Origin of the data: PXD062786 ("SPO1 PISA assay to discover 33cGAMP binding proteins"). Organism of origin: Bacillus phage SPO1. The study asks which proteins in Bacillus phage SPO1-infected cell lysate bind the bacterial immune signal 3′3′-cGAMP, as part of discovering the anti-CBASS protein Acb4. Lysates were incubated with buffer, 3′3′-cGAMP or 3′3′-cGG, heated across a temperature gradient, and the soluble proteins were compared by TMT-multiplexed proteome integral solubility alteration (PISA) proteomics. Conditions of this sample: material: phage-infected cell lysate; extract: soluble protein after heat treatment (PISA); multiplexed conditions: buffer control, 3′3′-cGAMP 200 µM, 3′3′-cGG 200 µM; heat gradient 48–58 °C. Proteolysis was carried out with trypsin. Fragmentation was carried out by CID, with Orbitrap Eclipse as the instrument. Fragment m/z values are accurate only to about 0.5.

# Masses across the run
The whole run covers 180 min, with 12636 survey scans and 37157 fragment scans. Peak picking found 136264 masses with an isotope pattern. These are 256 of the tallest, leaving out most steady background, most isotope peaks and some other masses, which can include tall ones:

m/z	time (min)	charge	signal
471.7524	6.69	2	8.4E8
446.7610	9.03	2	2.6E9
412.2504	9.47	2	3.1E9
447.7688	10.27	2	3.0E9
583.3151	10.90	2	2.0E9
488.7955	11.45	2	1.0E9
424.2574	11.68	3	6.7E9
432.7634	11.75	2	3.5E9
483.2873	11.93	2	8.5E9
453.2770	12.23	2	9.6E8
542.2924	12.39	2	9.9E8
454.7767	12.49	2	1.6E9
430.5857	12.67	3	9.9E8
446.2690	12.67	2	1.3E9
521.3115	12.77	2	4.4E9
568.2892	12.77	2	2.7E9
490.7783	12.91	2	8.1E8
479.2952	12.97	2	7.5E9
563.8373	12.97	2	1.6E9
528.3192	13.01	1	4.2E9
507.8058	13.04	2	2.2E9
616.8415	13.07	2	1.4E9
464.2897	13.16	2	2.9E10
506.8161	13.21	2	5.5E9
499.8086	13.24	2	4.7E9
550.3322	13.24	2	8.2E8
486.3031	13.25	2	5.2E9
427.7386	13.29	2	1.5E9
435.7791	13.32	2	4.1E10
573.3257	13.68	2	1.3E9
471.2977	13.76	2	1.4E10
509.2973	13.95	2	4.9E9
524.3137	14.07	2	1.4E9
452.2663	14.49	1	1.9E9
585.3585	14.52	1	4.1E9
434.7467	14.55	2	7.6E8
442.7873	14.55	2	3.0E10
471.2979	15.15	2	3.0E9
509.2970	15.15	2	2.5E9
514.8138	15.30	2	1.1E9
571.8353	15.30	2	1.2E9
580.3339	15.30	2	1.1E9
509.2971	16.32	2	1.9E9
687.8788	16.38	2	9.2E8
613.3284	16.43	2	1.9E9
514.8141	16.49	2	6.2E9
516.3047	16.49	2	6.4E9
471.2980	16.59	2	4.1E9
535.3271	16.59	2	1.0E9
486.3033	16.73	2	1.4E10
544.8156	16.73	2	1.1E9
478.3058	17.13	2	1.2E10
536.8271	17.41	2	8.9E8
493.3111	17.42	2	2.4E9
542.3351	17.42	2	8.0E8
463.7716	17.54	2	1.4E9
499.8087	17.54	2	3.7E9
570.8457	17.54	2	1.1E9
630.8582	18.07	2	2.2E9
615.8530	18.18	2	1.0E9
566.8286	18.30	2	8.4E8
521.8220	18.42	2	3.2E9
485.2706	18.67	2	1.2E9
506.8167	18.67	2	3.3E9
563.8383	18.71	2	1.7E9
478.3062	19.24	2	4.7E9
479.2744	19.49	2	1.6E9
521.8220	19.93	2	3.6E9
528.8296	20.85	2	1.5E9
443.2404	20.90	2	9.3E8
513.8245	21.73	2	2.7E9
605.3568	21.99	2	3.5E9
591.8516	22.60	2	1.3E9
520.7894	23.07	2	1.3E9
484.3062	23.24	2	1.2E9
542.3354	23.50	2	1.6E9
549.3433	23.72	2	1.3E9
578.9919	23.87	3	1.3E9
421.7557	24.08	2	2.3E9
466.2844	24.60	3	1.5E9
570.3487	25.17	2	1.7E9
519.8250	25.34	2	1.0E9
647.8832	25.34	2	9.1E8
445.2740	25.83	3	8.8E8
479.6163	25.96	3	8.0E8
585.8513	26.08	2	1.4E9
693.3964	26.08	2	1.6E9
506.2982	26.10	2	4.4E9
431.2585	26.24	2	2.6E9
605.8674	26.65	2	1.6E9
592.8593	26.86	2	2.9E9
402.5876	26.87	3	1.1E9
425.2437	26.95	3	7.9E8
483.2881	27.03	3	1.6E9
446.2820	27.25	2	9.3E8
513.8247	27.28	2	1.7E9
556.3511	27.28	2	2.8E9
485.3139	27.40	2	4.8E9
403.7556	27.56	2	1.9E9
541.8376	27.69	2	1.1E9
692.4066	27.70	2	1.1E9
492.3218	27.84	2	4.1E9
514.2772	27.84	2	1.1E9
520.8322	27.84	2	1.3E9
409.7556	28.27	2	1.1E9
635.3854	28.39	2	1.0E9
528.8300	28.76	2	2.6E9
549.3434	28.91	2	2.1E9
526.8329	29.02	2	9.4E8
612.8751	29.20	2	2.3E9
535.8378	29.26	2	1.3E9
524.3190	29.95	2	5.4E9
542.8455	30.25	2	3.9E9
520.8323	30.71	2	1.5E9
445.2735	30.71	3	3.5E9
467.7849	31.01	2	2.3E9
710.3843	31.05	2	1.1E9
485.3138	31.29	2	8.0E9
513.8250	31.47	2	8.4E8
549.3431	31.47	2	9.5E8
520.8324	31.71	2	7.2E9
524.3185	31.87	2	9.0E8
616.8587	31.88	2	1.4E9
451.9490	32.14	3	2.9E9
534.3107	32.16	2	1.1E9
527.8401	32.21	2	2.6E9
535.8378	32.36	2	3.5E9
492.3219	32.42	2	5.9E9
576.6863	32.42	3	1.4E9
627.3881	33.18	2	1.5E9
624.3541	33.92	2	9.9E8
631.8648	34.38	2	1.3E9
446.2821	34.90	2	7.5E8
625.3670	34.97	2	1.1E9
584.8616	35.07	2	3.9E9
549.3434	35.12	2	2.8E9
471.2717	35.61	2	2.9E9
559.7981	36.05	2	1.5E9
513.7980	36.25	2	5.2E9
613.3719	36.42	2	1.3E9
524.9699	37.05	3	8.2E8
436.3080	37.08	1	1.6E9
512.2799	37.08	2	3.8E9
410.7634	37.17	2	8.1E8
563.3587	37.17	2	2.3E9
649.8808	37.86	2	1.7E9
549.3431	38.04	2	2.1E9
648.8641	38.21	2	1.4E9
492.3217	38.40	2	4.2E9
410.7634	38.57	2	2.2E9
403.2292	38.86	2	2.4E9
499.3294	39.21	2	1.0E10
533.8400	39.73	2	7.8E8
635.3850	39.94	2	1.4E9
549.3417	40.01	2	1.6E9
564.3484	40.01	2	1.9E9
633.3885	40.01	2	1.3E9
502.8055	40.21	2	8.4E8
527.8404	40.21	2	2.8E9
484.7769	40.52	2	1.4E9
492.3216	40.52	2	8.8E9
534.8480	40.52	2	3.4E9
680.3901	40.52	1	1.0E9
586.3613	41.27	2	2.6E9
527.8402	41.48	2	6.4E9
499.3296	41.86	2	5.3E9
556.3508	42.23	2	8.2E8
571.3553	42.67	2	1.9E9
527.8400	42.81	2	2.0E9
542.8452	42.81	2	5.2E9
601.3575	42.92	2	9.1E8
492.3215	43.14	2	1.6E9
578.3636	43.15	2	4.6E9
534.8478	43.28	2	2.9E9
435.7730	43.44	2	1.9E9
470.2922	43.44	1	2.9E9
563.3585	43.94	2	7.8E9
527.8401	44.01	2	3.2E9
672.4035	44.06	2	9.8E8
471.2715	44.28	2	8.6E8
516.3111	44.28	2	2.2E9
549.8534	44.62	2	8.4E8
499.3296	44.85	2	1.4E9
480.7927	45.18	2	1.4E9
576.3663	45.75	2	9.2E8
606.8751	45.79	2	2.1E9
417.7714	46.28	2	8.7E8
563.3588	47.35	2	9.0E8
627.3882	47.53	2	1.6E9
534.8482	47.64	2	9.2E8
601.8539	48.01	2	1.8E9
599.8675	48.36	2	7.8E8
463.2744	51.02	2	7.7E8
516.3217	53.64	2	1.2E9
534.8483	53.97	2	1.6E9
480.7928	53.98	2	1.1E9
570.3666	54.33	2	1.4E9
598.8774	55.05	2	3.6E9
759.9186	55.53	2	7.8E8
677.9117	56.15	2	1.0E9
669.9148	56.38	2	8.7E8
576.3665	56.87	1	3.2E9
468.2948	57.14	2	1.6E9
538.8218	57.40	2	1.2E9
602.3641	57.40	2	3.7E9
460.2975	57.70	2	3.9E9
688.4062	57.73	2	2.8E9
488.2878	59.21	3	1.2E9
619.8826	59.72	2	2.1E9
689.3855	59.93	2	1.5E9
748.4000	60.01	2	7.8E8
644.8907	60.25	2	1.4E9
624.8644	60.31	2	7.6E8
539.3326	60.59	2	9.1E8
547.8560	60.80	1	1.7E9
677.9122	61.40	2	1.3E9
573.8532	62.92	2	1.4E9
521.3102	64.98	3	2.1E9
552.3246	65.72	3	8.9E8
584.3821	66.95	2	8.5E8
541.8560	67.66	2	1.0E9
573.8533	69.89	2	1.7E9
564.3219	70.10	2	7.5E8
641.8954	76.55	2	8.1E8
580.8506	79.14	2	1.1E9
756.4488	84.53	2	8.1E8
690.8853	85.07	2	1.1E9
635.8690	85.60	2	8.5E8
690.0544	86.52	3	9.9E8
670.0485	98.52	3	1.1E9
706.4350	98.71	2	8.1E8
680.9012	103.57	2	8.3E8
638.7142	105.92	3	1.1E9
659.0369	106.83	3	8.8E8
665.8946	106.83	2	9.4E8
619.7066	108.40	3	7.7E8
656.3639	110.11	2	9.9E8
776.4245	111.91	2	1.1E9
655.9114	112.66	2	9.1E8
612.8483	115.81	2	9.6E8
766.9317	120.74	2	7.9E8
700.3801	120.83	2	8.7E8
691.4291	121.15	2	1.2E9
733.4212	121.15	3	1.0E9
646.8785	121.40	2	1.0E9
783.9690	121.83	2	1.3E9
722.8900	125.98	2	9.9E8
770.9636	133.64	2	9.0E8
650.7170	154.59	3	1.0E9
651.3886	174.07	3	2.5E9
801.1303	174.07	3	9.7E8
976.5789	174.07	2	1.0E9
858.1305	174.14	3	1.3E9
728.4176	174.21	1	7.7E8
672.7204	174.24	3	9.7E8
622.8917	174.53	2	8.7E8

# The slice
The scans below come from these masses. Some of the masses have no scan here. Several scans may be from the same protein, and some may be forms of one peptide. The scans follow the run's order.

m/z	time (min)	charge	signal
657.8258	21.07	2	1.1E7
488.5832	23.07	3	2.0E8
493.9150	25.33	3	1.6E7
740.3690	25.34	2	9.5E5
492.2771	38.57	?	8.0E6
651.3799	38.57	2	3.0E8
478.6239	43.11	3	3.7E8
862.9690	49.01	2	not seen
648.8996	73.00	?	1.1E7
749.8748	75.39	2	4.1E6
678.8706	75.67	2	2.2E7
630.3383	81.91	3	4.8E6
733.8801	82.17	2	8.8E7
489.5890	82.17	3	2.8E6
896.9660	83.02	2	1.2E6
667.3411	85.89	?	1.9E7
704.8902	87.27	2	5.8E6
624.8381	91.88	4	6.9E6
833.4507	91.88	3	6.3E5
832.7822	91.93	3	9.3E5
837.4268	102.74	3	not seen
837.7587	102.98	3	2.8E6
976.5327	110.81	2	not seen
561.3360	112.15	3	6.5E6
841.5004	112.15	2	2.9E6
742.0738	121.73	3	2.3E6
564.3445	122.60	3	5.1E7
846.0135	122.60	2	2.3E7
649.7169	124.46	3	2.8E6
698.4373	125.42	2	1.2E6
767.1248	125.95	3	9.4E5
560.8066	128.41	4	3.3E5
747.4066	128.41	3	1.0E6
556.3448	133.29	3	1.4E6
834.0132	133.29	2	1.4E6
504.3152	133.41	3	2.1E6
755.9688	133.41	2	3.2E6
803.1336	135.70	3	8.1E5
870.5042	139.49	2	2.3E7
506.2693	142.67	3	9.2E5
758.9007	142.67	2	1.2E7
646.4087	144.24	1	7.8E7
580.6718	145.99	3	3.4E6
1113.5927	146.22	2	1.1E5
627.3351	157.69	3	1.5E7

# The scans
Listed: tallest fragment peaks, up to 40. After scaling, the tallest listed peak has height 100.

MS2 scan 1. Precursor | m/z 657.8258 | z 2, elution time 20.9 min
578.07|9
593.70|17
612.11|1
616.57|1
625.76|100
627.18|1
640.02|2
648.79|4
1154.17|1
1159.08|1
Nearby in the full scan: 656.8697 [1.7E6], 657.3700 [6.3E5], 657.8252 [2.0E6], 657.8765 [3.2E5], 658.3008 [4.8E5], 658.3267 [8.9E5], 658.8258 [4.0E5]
Annotated peaks:
648.79	precursor-H2O²⁺
Proposed peptides:
1. [+304.2071]-M[+15.9949]ENAM[+15.9949]GLGR 0.60

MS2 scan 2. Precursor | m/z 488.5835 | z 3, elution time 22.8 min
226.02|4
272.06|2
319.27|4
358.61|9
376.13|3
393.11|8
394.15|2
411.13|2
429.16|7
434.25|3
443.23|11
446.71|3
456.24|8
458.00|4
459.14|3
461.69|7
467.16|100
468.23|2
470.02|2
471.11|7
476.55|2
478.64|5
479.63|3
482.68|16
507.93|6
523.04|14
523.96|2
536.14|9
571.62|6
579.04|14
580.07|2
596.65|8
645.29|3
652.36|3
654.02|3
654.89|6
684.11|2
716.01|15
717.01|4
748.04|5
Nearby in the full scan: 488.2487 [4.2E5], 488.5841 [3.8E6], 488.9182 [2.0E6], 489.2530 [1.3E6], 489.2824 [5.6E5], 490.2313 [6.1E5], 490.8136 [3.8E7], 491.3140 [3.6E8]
Annotated peaks:
393.11	y3 +AFR
507.93	y4 +D
579.04	y5 +A
716.01	y6 +H
358.61	y6²⁺
471.11	y8²⁺ +PQ
376.13	b1 +[+304.2071]-A
523.04	b2 +M[+15.9949]
748.04	b4 +PQ
443.23	b5²⁺ +H
478.64	b6²⁺ +A
571.62	b8²⁺ +DA
645.29	b9²⁺ +F
482.68	precursor-H2O³⁺
394.15	y3+i
523.96	b2+i
580.07	y5+i
717.01	y6+i
Proposed peptides:
1. [+304.2071]-AM[+15.9949]PQHADAFR 0.99

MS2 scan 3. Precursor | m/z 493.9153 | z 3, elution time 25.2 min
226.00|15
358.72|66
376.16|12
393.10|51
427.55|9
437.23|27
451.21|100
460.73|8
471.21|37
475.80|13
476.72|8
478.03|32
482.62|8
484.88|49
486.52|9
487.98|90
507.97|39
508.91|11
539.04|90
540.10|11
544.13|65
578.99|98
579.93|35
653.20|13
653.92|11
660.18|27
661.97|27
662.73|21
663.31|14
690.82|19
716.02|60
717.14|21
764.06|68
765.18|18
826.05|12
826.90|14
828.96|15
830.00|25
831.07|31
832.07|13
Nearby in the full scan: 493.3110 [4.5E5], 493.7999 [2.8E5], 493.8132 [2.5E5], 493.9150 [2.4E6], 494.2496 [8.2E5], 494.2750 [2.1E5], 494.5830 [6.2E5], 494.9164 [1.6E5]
Against scan 2, this peptide measures about 16.00 Da heavier. Recurring here: scan 2's b1, y3, y4, y5, y6, y6²⁺ and y8²⁺. Shifted by that mass, divided by the ion's charge: that scan's b2 to 539.04, b4 to 764.06, b5²⁺ to 451.21, b6²⁺ to 486.52, b9²⁺ to 653.20.
Annotated peaks:
393.10	y3 +AFR
507.97	y4 +D
578.99	y5 +A
716.02	y6 +H
358.72	y6²⁺
471.21	y8²⁺ +PQ
376.16	b1 +[+304.2071]-A
539.04	b2 +M[+31.9898]
764.06	b4 +PQ
451.21	b5²⁺ +H
486.52	b6²⁺ +A
544.13	b7²⁺ +D
653.20	b9²⁺ +AF
487.98	precursor-H2O³⁺
508.91	y4+i
540.10	b2+i
579.93	y5+i
717.14	y6+i
765.18	b4+i
Proposed peptides:
1. [+304.2071]-AM[+31.9898]PQHADAFR 0.90

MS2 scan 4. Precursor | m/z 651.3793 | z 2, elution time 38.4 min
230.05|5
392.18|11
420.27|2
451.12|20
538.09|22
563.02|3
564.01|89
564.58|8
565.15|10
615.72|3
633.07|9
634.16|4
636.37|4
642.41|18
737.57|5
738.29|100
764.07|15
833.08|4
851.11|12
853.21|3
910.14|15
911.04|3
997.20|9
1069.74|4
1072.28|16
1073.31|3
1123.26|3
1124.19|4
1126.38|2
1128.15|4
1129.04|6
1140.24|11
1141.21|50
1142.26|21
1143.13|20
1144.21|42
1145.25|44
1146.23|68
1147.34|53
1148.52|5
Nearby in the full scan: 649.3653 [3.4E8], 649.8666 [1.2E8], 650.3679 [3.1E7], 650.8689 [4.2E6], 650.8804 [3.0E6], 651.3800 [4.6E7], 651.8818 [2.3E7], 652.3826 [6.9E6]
Annotated peaks:
451.12	y1 +K[+304.2071]
538.09	y2 +S
738.29	y4 +SL
853.21	y5 +D
910.14	y6 +G
392.18	b1 +[+304.2071]-S
564.01	b3 +GD
764.07	b5 +SL
851.11	b6 +S
633.07	b4-H2O
833.08	b6-H2O
642.41	precursor-H2O²⁺
911.04	y6+i
Proposed peptides:
1. [+304.2071]-SGDSLSK[+304.2071] 0.65

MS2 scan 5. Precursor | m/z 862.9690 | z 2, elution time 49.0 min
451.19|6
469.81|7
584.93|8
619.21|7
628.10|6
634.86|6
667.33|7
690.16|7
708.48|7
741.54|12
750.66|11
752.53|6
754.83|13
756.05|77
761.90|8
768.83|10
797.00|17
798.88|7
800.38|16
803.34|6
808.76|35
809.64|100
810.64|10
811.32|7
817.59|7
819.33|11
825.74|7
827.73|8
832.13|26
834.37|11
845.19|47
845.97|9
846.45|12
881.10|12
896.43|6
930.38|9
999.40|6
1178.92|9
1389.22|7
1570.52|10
Annotated peaks: none
Proposed peptides: unknown

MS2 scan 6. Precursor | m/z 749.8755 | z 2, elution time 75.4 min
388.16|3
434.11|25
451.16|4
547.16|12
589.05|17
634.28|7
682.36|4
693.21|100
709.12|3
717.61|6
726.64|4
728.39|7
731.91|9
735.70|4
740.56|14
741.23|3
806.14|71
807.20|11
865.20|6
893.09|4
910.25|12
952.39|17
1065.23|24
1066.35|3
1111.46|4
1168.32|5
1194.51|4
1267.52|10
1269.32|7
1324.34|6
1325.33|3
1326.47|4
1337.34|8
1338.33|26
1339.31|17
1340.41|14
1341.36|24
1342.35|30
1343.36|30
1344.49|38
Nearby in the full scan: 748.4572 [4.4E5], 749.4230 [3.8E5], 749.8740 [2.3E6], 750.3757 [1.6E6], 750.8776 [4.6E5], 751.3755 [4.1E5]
Annotated peaks:
388.16	y4
693.21	y6 +SW[+31.9898]
865.20	y8 +GD
952.39	y9 +S
1065.23	y10 +I
434.11	b1 +[+304.2071]-E
547.16	b2 +I
634.28	b3 +S
806.14	b5 +GD
1111.46	b7 +SW[+31.9898]
1168.32	b8 +G
1267.52	b9 +V
1324.34	b10 +G
589.05	y5-NH3
740.56	precursor-H2O²⁺
807.20	b5+i
1066.35	y10+i
1325.33	b10+i
Proposed peptides:
1. [+304.2071]-EISGDSW[+31.9898]GVGR 0.90

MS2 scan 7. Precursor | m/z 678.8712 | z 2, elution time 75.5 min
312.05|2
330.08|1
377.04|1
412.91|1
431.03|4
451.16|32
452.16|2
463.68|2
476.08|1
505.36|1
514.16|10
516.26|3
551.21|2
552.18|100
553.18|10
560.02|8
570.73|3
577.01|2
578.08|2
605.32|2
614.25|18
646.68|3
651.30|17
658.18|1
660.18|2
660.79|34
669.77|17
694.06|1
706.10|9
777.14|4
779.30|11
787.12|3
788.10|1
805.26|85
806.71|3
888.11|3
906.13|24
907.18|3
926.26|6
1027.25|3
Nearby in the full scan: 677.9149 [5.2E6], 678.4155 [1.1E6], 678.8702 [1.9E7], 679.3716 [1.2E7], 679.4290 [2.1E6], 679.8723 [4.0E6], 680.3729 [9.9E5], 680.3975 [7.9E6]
Annotated peaks:
451.16	y1 +K[+304.2071]
552.18	y2 +T
651.30	y3 +V
779.30	y4 +Q
926.26	y5 +M[+15.9949]
514.16	y6²⁺ +T
570.73	y7²⁺ +L
614.25	y8²⁺ +S
431.03	b4
578.08	b5 +M[+15.9949]
706.10	b6 +Q
805.26	b7 +V
906.13	b8 +T
560.02	b5-H2O
787.12	b7-H2O
888.11	b8-H2O
777.14	a7
669.77	precursor-H2O²⁺
452.16	y1+i
553.18	y2+i
907.18	b8+i
Proposed peptides:
1. [+42.0106]-SSLTM[+15.9949]QVTK[+304.2071] 0.99

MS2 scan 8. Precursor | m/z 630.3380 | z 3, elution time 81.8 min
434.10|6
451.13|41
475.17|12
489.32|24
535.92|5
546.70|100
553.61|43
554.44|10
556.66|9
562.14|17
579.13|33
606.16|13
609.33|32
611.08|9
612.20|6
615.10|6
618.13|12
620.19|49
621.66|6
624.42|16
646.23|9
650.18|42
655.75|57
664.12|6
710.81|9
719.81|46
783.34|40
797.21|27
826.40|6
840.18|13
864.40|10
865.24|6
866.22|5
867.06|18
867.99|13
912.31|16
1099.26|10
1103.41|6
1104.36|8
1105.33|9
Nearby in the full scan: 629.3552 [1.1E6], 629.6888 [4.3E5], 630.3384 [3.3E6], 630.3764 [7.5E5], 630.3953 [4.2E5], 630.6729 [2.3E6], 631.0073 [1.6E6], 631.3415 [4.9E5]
Annotated peaks:
451.13	y1 +K[+304.2071]
579.13	y2 +Q
650.18	y3 +A
797.21	y4 +F
912.31	y5 +D
553.61	y7²⁺ +GH
783.34	b4
840.18	b5 +G
489.32	b6²⁺ +H
546.70	b7²⁺ +D
620.19	b8²⁺ +F
655.75	b9²⁺ +A
719.81	b10²⁺ +Q
434.10	y1-NH3
562.14	y2-NH3
710.81	b10-H2O²⁺
611.08	y8²⁺ or b8-H2O²⁺
624.42	precursor-H2O³⁺
Proposed peptides:
1. [+304.2071]-YTVDGHDFAQK[+304.2071] 0.99

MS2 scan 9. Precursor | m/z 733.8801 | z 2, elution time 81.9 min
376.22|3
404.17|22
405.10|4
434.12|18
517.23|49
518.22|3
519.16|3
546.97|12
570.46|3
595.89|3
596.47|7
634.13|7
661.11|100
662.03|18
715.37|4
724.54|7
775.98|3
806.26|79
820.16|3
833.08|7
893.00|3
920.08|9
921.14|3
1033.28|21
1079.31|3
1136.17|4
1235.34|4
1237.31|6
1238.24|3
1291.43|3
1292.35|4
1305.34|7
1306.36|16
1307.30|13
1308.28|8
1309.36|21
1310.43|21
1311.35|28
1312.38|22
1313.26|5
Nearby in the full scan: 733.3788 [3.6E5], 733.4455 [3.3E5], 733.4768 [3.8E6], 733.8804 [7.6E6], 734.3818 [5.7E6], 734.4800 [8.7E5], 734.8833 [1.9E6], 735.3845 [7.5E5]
Relative to scan 6, this peptide measures about 31.99 Da lighter. Shared peaks include that scan's b1, b2, b3 and b5. Moved by the same mass: that scan's b7 to 1079.31, b8 to 1136.17, b9 to 1235.34, b10 to 1292.35, y6 to 661.11.
Annotated peaks:
661.11	y6
775.98	y7 +D
833.08	y8 +G
920.08	y9 +S
1033.28	y10 +I
517.23	y10²⁺
434.12	b1 +[+304.2071]-E
546.97	b2 +I
634.13	b3 +S
806.26	b5 +GD
1079.31	b7 +SW
1136.17	b8 +G
1235.34	b9 +V
1292.35	b10 +G
519.16	a2
724.54	precursor-H2O²⁺
662.03	y6+i
921.14	y9+i
Proposed peptides:
1. [+304.2071]-EISGDSWGVGR 0.99

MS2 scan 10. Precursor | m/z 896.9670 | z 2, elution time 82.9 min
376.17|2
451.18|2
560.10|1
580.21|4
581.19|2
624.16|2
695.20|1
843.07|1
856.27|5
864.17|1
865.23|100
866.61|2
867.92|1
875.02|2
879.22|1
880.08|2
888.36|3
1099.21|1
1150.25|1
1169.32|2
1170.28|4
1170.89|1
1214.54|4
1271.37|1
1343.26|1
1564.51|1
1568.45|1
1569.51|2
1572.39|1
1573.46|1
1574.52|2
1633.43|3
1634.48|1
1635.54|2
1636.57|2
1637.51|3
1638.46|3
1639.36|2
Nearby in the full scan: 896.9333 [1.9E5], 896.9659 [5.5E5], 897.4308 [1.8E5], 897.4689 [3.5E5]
Annotated peaks:
451.18	y1 +K[+304.2071]
580.21	y2 +E
376.17	b1 +[+304.2071]-A
581.19	y2+i
Proposed peptides:
1. [+304.2071]-AM[+15.9949]TPFTEDEK[+304.2071] 0.60

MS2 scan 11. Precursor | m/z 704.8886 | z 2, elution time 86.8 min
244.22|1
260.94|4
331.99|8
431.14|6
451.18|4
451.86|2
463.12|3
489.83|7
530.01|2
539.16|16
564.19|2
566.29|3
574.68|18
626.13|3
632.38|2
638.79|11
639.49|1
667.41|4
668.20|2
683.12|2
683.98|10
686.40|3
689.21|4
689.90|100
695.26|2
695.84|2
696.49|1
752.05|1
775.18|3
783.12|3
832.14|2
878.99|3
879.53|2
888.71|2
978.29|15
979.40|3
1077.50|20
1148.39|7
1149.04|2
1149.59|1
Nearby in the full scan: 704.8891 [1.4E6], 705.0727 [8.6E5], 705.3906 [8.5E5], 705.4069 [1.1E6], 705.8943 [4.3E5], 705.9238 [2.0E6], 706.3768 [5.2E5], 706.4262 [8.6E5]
Annotated peaks:
260.94	y2 +QN
331.99	y3 +A
431.14	y4 +V
783.12	y8
463.12	b2 +[+304.2071]-SA
626.13	b3 +Y
683.12	b4 +G
978.29	b7 +PVV
1077.50	b8 +V
1148.39	b9 +A
979.40	b7+i
Proposed peptides:
1. [+304.2071]-SAYGPVVVAQN 0.99

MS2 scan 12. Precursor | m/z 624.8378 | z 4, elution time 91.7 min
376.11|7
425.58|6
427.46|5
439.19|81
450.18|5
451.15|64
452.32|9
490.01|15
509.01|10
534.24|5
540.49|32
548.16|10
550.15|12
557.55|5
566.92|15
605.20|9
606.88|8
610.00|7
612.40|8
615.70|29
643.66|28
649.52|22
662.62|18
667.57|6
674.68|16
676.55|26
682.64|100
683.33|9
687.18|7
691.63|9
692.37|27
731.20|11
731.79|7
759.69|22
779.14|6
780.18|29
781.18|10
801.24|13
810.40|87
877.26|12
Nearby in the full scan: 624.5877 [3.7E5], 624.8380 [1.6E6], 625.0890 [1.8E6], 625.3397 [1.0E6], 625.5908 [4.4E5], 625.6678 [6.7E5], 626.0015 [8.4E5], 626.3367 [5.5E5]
Annotated peaks:
451.15	y1 +K[+304.2071]
550.15	y2 +V
780.18	y4 +DD
877.26	y5 +P
439.19	y5²⁺
376.11	b4²⁺
425.58	b5²⁺ +V
674.68	b10²⁺
731.20	b11²⁺ +I
810.40	b13²⁺ +GT
540.49	b13³⁺
682.64	b17³⁺
801.24	b13-H2O²⁺
490.01	b6²⁺ or y6²⁺
759.69	b12²⁺ or y12²⁺
452.32	y1+i
781.18	y4+i
Proposed peptides:
1. [+304.2071]-DGHHVELAANIGTPDDVK[+304.2071] 0.99

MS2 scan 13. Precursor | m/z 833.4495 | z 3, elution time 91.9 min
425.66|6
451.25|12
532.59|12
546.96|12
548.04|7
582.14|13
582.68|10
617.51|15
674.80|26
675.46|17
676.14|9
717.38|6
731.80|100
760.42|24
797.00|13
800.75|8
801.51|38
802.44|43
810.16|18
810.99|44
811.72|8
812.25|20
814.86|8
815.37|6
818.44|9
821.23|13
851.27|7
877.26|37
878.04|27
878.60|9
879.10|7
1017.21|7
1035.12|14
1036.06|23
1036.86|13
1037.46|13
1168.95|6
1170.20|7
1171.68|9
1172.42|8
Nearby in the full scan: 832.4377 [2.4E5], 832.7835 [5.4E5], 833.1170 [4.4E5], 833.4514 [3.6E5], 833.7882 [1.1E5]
Annotated peaks:
451.25	y1 +K[+304.2071]
877.26	y5
425.66	b5²⁺
546.96	b7²⁺ +EL
582.14	b8²⁺ +A
617.51	b9²⁺ +A
674.80	b10²⁺ +N
731.80	b11²⁺ +I
810.16	b13²⁺ +GT
814.86	y13-H2O²⁺
801.51	b13-H2O²⁺
Proposed peptides:
1. [+304.2071]-DGHHVELAANIGTPDDVK[+304.2071] as its M+2 isotope 0.70
2. [+304.2071]-DGHHVELAAN[+0.9840]IGTPDDVK[+304.2071] as its M+1 isotope 0.10

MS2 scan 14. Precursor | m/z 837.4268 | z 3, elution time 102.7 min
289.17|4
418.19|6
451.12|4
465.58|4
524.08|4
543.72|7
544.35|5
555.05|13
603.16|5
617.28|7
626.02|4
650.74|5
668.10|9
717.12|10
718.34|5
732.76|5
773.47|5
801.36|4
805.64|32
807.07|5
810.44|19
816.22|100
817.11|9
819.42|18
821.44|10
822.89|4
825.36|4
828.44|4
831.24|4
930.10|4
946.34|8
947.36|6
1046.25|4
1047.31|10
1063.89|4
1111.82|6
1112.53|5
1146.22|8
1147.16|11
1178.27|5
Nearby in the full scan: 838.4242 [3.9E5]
Annotated peaks:
555.05	y4
668.10	y5 +L
465.58	y7²⁺ +VY
1146.22	y9 +TD
603.16	b3 +[+304.2071]-ANI
717.12	b4 +N
946.34	b6 +TQ
626.02	b9²⁺ +TGM[+15.9949]
617.28	b9-H2O²⁺
1047.31	b7 or b16²⁺
947.36	b6+i
Proposed peptides:
1. [+304.2071]-ANINTQTGM[+15.9949]ITDVYLHENR 0.99

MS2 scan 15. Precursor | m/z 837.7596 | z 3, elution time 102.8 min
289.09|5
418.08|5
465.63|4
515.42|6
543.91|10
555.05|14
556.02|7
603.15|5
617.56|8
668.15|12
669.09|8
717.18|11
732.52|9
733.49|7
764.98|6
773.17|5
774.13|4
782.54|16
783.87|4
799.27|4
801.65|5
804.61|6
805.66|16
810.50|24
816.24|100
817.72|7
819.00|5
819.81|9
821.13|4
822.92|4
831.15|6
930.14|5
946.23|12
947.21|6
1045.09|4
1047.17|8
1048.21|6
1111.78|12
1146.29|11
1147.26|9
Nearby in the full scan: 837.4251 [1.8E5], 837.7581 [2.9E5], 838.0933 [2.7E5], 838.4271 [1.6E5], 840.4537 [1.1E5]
Annotated peaks:
418.08	y3 +ENR
555.05	y4 +H
668.15	y5 +L
930.14	y7 +VY
465.63	y7²⁺
1146.29	y9 +TD
732.52	y12²⁺ +GM[+15.9949]I
782.54	y13²⁺ +T
603.15	b3 +[+304.2071]-ANI
717.18	b4 +N
946.23	b6 +TQ
1111.78	b17²⁺
1047.17	b16²⁺ or b7
947.21	b6+i
1147.26	y9+i
Proposed peptides:
1. [+304.2071]-ANINTQTGM[+15.9949]ITDVYLHENR as its M+1 isotope 0.99

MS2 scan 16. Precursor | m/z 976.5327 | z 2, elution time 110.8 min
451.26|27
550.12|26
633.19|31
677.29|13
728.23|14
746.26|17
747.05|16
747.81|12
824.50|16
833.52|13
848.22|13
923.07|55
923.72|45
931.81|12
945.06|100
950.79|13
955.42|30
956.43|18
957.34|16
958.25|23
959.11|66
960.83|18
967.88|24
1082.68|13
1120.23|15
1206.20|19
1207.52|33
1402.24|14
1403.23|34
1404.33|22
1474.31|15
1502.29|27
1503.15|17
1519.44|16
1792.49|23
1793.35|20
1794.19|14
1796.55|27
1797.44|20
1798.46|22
Annotated peaks:
451.26	y1 +K[+304.2071]
550.12	y2 +V
633.19	b3 +[+304.2071]-EQA
746.26	b4 +L
833.52	b5 +S
728.23	b4-H2O
Proposed peptides:
1. [+304.2071]-EQALSYYQDVK[+304.2071] 0.99

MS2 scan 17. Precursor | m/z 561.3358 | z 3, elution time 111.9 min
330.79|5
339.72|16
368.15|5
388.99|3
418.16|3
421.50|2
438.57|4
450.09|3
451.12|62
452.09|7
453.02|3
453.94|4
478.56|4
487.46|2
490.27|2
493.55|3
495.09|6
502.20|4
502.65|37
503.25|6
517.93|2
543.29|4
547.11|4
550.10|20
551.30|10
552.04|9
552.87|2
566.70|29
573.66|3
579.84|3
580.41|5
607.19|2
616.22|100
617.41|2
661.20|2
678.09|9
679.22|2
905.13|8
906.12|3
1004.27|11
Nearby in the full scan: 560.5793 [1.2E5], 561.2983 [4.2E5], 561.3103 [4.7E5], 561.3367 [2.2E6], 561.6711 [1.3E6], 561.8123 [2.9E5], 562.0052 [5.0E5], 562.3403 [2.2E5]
Annotated peaks:
451.12	y1 +K[+304.2071]
550.10	y2 +V
678.09	y3 +Q
339.72	y3²⁺
418.16	b1 +[+304.2071]-L
905.13	b6
1004.27	b7 +V
502.65	b7²⁺
566.70	b8²⁺ +Q
616.22	b9²⁺ +V
493.55	b7-H2O²⁺
452.09	y1+i
551.30	y2+i
679.22	y3+i
906.12	b6+i
Proposed peptides:
1. [+304.2071]-LSVGDEVQVK[+304.2071] 0.99

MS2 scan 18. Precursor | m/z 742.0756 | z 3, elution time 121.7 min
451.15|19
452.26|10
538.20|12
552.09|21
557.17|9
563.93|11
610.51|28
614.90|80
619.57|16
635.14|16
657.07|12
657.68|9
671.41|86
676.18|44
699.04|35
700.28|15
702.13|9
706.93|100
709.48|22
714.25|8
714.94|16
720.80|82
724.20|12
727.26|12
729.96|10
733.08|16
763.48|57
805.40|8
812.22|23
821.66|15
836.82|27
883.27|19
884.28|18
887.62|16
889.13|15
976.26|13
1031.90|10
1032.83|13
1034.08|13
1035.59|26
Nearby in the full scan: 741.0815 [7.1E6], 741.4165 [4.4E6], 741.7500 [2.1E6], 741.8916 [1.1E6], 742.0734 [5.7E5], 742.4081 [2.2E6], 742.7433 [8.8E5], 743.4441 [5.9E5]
Annotated peaks:
451.15	y1 +K[+304.2071]
552.09	y2 +T
699.04	y3 +M[+15.9949]
812.22	y4 +I
883.27	y5 +A
976.26	b6
557.17	b7²⁺ +H
614.90	b8²⁺ +D
671.41	b9²⁺ +I
706.93	b10²⁺ +A
763.48	b11²⁺ +I
836.82	b12²⁺ +M[+15.9949]
Proposed peptides:
1. [+304.2071]-VENELSHDIAIM[+15.9949]TK[+304.2071] 0.99

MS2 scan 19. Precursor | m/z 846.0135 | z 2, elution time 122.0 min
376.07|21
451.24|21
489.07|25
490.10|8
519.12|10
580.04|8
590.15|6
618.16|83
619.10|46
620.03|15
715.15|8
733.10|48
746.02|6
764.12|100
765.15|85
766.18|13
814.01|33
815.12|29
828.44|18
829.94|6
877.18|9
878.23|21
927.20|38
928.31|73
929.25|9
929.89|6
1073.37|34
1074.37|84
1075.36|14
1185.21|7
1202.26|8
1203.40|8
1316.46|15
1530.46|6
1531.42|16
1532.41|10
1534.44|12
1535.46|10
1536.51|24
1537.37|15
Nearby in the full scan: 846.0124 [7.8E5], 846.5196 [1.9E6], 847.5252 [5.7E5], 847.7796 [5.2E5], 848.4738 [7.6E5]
Annotated peaks:
451.24	y1 +K[+304.2071]
580.04	y2 +E
764.12	y4 +PS
877.18	y5 +I
1073.37	y7 +PV
1202.26	y8 +E
376.07	b1 +[+304.2071]-A
489.07	b2 +L
618.16	b3 +E
715.15	b4 +P
814.01	b5 +V
927.20	b6 +I
746.02	y4-H2O
590.15	a3
490.10	b2+i
Proposed peptides:
1. [+304.2071]-ALEPVIPSEK[+304.2071] 0.99

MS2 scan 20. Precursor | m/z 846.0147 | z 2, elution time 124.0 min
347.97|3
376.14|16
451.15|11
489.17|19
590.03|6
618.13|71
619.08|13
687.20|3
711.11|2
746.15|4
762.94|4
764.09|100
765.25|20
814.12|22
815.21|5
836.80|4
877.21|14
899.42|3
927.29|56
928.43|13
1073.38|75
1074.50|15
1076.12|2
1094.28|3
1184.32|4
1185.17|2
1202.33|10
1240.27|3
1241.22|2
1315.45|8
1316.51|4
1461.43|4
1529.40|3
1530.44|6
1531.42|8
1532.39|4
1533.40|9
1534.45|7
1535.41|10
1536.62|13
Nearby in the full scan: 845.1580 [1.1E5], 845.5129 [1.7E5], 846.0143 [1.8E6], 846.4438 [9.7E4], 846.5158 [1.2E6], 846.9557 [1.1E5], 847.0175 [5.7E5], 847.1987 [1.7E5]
The same precursor as scan 19, but 2 min later. Recurring here: scan 19's b3, b5, b6, y1, y4, y5, y7 and y8.
Annotated peaks:
451.15	y1 +K[+304.2071]
764.09	y4 +PSE
877.21	y5 +I
1073.38	y7 +PV
1202.33	y8 +E
1315.45	y9 +L
376.14	b1 +[+304.2071]-A
489.17	b2 +L
618.13	b3 +E
814.12	b5 +PV
927.29	b6 +I
1240.27	b9 +PSE
746.15	y4-H2O
1184.32	y8-H2O
347.97	a1
590.03	a3
687.20	a4
899.42	a6
836.80	precursor-H2O²⁺
619.08	b3+i
765.25	y4+i
815.21	b5+i
928.43	b6+i
1074.50	y7+i
1185.17	y8-H2O+i
1241.22	b9+i
1316.51	y9+i
Proposed peptides:
1. [+304.2071]-ALEPVIPSEK[+304.2071] 0.99

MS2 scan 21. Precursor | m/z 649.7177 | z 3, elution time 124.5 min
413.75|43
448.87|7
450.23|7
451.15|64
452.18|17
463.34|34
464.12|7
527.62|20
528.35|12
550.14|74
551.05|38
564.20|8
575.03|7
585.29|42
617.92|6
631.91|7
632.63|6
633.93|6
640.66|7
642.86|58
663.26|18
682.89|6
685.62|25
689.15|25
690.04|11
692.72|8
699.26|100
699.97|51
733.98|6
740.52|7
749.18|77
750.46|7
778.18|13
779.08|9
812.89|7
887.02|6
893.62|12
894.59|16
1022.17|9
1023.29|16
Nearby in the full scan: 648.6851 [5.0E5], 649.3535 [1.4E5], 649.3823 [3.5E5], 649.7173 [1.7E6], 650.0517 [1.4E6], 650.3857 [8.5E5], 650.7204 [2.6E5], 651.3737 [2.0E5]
Annotated peaks:
451.15	y1 +K[+304.2071]
550.14	y2 +V
663.26	y3 +I
778.18	y4 +D
1022.17	y6 +ED
689.15	b4
413.75	b5²⁺ +H
463.34	b6²⁺ +V
527.62	b7²⁺ +E
585.29	b8²⁺ +D
642.86	b9²⁺ +D
699.26	b10²⁺ +I
749.18	b11²⁺ +V
452.18	y1+i
690.04	b4+i
Proposed peptides:
1. [+304.2071]-VTIAHVEDDIVK[+304.2071] 0.99

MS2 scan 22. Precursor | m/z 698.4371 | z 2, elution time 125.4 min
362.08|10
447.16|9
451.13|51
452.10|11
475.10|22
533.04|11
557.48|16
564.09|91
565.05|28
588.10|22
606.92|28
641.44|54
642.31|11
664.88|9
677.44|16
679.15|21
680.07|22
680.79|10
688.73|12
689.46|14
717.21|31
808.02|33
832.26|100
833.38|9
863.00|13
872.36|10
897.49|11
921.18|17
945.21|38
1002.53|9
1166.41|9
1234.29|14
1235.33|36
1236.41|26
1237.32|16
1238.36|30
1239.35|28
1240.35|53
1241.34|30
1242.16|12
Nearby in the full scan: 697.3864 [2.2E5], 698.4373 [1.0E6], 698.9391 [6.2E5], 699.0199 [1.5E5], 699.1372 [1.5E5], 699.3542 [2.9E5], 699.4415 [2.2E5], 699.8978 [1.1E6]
Annotated peaks:
451.13	y1 +K[+304.2071]
564.09	y2 +I
679.15	y3 +D
808.02	y4 +E
921.18	y5 +I
362.08	b1 +[+304.2071]-G
475.10	b2 +L
588.10	b3 +I
717.21	b4 +E
832.26	b5 +D
945.21	b6 +I
447.16	a2
689.46	precursor-H2O²⁺
452.10	y1+i
565.05	y2+i
833.38	b5+i
Proposed peptides:
1. [+304.2071]-GLIEDIK[+304.2071] 0.99

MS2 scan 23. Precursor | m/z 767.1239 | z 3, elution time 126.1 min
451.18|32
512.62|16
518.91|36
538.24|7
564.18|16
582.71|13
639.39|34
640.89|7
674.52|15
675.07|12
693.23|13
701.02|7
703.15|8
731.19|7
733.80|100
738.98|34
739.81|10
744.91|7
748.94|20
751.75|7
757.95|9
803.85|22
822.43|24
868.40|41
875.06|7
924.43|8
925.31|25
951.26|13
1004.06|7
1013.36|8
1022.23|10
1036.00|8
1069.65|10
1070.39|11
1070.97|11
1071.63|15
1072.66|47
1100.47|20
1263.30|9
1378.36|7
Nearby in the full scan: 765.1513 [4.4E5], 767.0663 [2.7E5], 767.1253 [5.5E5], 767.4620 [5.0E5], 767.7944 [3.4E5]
Annotated peaks:
451.18	y1 +K[+304.2071]
564.18	y2 +L
693.23	y3 +E
951.26	y5 +EE
1022.23	y6 +A
1263.30	y9 +AGL
1378.36	y10 +D
518.91	b4²⁺
582.71	b6²⁺ +AG
639.39	b7²⁺ +L
674.52	b8²⁺ +A
738.98	b9²⁺ +E
803.85	b10²⁺ +E
868.40	b11²⁺ +E
925.31	b12²⁺ +L
822.43	y4 or a2
Proposed peptides:
1. [+304.2071]-K[+304.2071]LADAGLAEEELK[+304.2071] 0.99

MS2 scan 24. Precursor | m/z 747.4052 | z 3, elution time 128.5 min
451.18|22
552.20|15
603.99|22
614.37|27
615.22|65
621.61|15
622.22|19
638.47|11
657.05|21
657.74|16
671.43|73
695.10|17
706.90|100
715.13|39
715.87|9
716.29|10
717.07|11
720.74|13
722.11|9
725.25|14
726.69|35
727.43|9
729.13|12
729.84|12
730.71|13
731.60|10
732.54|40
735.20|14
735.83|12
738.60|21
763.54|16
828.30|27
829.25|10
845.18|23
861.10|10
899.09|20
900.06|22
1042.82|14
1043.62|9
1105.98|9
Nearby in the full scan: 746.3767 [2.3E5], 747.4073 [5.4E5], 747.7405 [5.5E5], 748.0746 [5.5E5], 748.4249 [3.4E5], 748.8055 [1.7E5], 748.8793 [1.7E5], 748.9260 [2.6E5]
Against scan 18, this peptide measures about 15.99 Da heavier. Shared peaks include that scan's b8²⁺, b9²⁺, b10²⁺, b11²⁺, y1 and y2. Shifted by that mass: scan 18's y3 to 715.13, y4 to 828.30.
Annotated peaks:
451.18	y1 +K[+304.2071]
552.20	y2 +T
715.13	y3 +M[+31.9898]
828.30	y4 +I
732.54	y10²⁺
615.22	b8²⁺
671.43	b9²⁺ +I
706.90	b10²⁺ +A
763.54	b11²⁺ +I
829.25	y4+i
Proposed peptides:
1. [+304.2071]-VENELSHDIAIM[+31.9898]TK[+304.2071] 0.90

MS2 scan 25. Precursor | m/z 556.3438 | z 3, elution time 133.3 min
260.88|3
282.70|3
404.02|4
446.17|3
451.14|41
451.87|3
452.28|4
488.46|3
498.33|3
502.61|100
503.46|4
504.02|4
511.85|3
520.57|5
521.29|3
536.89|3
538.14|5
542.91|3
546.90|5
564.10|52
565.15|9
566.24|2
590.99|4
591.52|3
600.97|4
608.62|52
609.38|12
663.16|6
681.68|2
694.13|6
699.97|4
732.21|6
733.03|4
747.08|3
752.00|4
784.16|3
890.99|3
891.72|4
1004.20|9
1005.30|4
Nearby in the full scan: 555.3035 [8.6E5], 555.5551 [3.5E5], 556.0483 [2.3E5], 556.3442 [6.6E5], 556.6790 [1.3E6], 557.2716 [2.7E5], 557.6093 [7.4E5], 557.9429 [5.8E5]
Annotated peaks:
451.14	y1 +K[+304.2071]
564.10	y2 +I
663.16	y3 +V
404.02	b1 +[+304.2071]-V
1004.20	b7
502.61	b7²⁺
608.62	b9²⁺ +VI
565.15	y2+i
1005.30	b7+i
Proposed peptides:
1. [+304.2071]-VVSGEDLVIK[+304.2071] 0.99

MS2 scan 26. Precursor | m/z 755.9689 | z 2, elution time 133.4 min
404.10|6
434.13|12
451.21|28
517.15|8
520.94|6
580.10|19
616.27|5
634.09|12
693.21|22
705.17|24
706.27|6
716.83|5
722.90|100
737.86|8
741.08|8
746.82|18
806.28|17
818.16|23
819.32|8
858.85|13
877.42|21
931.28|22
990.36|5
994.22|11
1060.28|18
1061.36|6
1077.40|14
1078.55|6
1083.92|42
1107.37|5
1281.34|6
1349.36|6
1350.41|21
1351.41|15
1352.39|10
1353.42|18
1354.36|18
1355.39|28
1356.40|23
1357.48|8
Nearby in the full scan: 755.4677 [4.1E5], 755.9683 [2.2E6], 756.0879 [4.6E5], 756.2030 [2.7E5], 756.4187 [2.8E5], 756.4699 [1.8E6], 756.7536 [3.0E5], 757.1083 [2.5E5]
Annotated peaks:
451.21	y1 +K[+304.2071]
580.10	y2 +E
693.21	y3 +L
806.28	y4 +L
877.42	y5 +A
990.36	y6 +L
1077.40	y7 +S
520.94	b2 +[+304.2071]-ES
634.09	b3 +L
705.17	b4 +A
818.16	b5 +L
931.28	b6 +L
1060.28	b7 +E
616.27	b3-H2O
434.13	b1 or y1-NH3
746.82	precursor-H2O²⁺
706.27	b4+i
819.32	b5+i
1061.36	b7+i
1078.55	y7+i
Proposed peptides:
1. [+304.2071]-ESLALLEK[+304.2071] 0.99

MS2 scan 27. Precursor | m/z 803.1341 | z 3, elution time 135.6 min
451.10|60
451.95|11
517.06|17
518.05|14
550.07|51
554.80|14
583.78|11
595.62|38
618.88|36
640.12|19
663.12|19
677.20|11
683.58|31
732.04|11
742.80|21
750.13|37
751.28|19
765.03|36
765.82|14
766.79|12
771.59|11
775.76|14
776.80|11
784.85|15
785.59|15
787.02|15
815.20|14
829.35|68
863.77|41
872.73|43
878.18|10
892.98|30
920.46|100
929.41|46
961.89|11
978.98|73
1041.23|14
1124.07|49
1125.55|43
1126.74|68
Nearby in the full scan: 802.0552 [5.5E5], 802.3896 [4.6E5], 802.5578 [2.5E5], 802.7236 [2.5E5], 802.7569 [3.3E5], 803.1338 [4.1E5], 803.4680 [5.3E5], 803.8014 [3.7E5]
Annotated peaks:
451.10	y1 +K[+304.2071]
550.07	y2 +V
663.12	y3 +L
750.13	y4 +S
878.18	y5 +Q
1041.23	y6 +Y
771.59	y10²⁺
554.80	b4²⁺
683.58	b6²⁺ +EE
765.03	b7²⁺ +Y
829.35	b8²⁺ +Q
872.73	b9²⁺ +S
929.41	b10²⁺ +L
978.98	b11²⁺ +V
920.46	b10-H2O²⁺
451.95	y1+i
751.28	y4+i
Proposed peptides:
1. [+304.2071]-EK[+304.2071]IEEEYQSLVK[+304.2071] 0.99

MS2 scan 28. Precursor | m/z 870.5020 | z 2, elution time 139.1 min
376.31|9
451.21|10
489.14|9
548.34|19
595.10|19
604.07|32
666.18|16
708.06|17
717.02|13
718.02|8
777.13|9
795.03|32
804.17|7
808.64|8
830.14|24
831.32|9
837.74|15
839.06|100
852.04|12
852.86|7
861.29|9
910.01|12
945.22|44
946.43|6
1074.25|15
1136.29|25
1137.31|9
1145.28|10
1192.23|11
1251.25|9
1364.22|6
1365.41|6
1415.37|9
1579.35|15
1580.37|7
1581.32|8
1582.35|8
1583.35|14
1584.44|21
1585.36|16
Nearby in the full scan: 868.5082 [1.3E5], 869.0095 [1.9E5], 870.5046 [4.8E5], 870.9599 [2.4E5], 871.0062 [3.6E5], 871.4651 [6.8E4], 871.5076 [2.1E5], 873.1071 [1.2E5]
Annotated peaks:
451.21	y1 +K[+304.2071]
595.10	y3 +GS
666.18	y4 +A
795.03	y5 +E
910.01	y6 +D
1136.29	y8 +LI
1251.25	y9 +D
489.14	b2 +[+304.2071]-AI
604.07	b3 +D
717.02	b4 +L
830.14	b5 +I
945.22	b6 +D
1074.25	b7 +E
1145.28	b8 +A
777.13	y5-H2O
861.29	precursor-H2O²⁺
831.32	b5+i
1137.31	y8+i
Proposed peptides:
1. [+304.2071]-AIDLIDEAGSK[+304.2071] 0.65
2. [+304.2071]-AIDLLDEAGSK[+304.2071] 0.35

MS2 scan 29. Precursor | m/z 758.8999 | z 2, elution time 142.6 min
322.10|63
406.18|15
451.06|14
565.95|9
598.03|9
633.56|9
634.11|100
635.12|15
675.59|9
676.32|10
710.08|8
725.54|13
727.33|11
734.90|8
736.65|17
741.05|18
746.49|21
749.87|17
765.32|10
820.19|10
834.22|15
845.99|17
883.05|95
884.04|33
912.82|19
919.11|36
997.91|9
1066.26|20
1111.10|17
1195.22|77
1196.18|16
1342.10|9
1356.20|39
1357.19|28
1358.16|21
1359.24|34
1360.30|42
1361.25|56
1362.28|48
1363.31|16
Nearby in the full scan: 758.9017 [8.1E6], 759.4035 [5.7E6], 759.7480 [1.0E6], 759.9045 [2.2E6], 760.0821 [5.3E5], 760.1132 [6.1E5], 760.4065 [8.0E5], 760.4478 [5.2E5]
Annotated peaks:
322.10	y2 +FR
451.06	y3 +E
598.03	y4 +F
883.05	y7 +EGV
1111.10	y9 +LD
634.11	b3 +[+304.2071]-TLD
820.19	b5 +EG
919.11	b6 +V
1066.26	b7 +F
1195.22	b8 +E
749.87	precursor-H2O²⁺
635.12	b3+i
884.04	y7+i
1196.18	b8+i
Proposed peptides:
1. [+304.2071]-TLDEGVFEFR 0.98

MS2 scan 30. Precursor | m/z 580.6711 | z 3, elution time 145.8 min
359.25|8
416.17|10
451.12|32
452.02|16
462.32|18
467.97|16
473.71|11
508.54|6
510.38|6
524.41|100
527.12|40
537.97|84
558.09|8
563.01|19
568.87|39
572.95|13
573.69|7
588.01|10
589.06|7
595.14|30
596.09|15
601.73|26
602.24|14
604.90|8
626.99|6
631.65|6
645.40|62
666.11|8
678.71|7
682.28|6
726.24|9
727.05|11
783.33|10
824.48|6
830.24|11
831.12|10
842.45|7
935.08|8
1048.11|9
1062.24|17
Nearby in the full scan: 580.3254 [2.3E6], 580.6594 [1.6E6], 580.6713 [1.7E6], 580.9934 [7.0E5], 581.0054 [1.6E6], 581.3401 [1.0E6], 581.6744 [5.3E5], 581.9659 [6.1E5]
Annotated peaks:
451.12	y1 +K[+304.2071]
595.14	y3 +GS
666.11	y4 +A
568.87	y8²⁺
830.24	b5
416.17	b5²⁺
473.71	b6²⁺ +D
572.95	b8²⁺ +EA
601.73	b9²⁺ +G
645.40	b10²⁺ +S
537.97	y2 or b7²⁺
596.09	y3+i
Proposed peptides:
1. [+304.2071]-AIDLIDEAGSK[+304.2071] 0.65
2. [+304.2071]-AIDLLDEAGSK[+304.2071] 0.35

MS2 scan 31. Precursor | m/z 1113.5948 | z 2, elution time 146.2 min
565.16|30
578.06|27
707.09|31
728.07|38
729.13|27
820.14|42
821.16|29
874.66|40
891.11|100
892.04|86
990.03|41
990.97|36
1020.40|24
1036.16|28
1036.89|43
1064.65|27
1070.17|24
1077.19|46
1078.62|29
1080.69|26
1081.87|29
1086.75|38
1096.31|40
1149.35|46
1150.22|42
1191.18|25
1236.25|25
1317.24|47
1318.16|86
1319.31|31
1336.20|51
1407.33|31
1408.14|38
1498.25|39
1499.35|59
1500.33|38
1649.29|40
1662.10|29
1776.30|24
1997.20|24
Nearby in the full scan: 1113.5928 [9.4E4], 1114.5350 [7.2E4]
Annotated peaks:
565.16	y2 +NK[+304.2071]
728.07	y3 +Y
891.11	y4 +Y
1077.19	y6 +SV
578.06	b3 +[+304.2071]-TGD
707.09	b4 +E
820.14	b5 +L
1036.16	b7 +SE
1149.35	b8 +L
1236.25	b9 +S
821.16	b5+i
1150.22	b8+i
Proposed peptides:
1. [+304.2071]-TGDELSELSVYYNK[+304.2071] 0.99

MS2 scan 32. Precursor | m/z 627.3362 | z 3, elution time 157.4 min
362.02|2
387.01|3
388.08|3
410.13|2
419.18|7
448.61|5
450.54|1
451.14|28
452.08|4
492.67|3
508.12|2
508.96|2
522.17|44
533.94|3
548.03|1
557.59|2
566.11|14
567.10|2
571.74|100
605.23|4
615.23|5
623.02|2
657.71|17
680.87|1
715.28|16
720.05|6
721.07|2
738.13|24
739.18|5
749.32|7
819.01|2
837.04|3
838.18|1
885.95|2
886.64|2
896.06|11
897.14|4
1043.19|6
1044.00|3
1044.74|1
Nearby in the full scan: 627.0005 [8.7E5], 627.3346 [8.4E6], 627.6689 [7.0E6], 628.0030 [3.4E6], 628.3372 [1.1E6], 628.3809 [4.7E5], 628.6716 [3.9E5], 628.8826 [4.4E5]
Annotated peaks:
451.14	y1 +K[+304.2071]
738.13	y4 +DGD
419.18	y5²⁺ +V
492.67	y6²⁺ +F
749.32	b4
896.06	b5 +F
448.61	b5²⁺
1043.19	b6 +F
522.17	b6²⁺
571.74	b7²⁺ +V
657.71	b9²⁺ +DG
715.28	b10²⁺ +D
605.23	y3-H2O
410.13	y5-H2O²⁺
566.11	y2 or y7²⁺
452.08	y1+i
739.18	y4+i
897.14	b5+i
1044.00	b6+i
Proposed peptides:
1. [+304.2071]-DSIEFFVDGDK[+304.2071] 0.99

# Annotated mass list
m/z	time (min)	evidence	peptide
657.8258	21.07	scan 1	[+304.2071]-M[+15.9949]ENAM[+15.9949]GLGR (uncertain)
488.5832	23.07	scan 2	[+304.2071]-AM[+15.9949]PQHADAFR
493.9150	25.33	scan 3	[+304.2071]-AM[+31.9898]PQHADAFR
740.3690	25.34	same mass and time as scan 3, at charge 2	[+304.2071]-AM[+31.9898]PQHADAFR
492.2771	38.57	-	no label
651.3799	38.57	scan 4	[+304.2071]-SGDSLSK[+304.2071] (uncertain)
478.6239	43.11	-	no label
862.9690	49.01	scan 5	no label
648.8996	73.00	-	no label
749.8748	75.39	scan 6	[+304.2071]-EISGDSW[+31.9898]GVGR
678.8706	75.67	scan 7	[+42.0106]-SSLTM[+15.9949]QVTK[+304.2071]
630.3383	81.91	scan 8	[+304.2071]-YTVDGHDFAQK[+304.2071]
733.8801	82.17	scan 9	[+304.2071]-EISGDSWGVGR
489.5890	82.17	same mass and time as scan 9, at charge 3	[+304.2071]-EISGDSWGVGR
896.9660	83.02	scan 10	[+304.2071]-AM[+15.9949]TPFTEDEK[+304.2071] (uncertain)
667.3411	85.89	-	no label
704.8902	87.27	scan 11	[+304.2071]-SAYGPVVVAQN
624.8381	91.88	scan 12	[+304.2071]-DGHHVELAANIGTPDDVK[+304.2071]
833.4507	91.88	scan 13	[+304.2071]-DGHHVELAANIGTPDDVK[+304.2071] as its M+2 isotope (uncertain)
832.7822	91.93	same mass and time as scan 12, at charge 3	[+304.2071]-DGHHVELAANIGTPDDVK[+304.2071]
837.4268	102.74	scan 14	[+304.2071]-ANINTQTGM[+15.9949]ITDVYLHENR
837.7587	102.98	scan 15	[+304.2071]-ANINTQTGM[+15.9949]ITDVYLHENR as its M+1 isotope
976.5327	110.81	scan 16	[+304.2071]-EQALSYYQDVK[+304.2071]
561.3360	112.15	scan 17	[+304.2071]-LSVGDEVQVK[+304.2071]
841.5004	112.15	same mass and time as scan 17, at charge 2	[+304.2071]-LSVGDEVQVK[+304.2071]
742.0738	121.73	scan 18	[+304.2071]-VENELSHDIAIM[+15.9949]TK[+304.2071]
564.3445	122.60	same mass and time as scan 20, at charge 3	[+304.2071]-ALEPVIPSEK[+304.2071]
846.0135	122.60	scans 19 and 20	[+304.2071]-ALEPVIPSEK[+304.2071]
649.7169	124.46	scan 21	[+304.2071]-VTIAHVEDDIVK[+304.2071]
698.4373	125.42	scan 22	[+304.2071]-GLIEDIK[+304.2071]
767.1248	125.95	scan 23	[+304.2071]-K[+304.2071]LADAGLAEEELK[+304.2071]
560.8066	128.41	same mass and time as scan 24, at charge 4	[+304.2071]-VENELSHDIAIM[+31.9898]TK[+304.2071]
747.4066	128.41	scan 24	[+304.2071]-VENELSHDIAIM[+31.9898]TK[+304.2071]
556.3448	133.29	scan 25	[+304.2071]-VVSGEDLVIK[+304.2071]
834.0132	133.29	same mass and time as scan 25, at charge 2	[+304.2071]-VVSGEDLVIK[+304.2071]
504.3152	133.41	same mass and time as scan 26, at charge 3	[+304.2071]-ESLALLEK[+304.2071]
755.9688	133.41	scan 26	[+304.2071]-ESLALLEK[+304.2071]
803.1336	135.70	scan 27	[+304.2071]-EK[+304.2071]IEEEYQSLVK[+304.2071]
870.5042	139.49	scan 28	[+304.2071]-AIDLIDEAGSK[+304.2071] (I or L uncertain)
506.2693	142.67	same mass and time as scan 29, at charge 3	[+304.2071]-TLDEGVFEFR
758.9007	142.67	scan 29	[+304.2071]-TLDEGVFEFR
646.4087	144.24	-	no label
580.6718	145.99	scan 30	[+304.2071]-AIDLIDEAGSK[+304.2071] (I or L uncertain)
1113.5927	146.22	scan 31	[+304.2071]-TGDELSELSVYYNK[+304.2071]
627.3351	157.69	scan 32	[+304.2071]-DSIEFFVDGDK[+304.2071]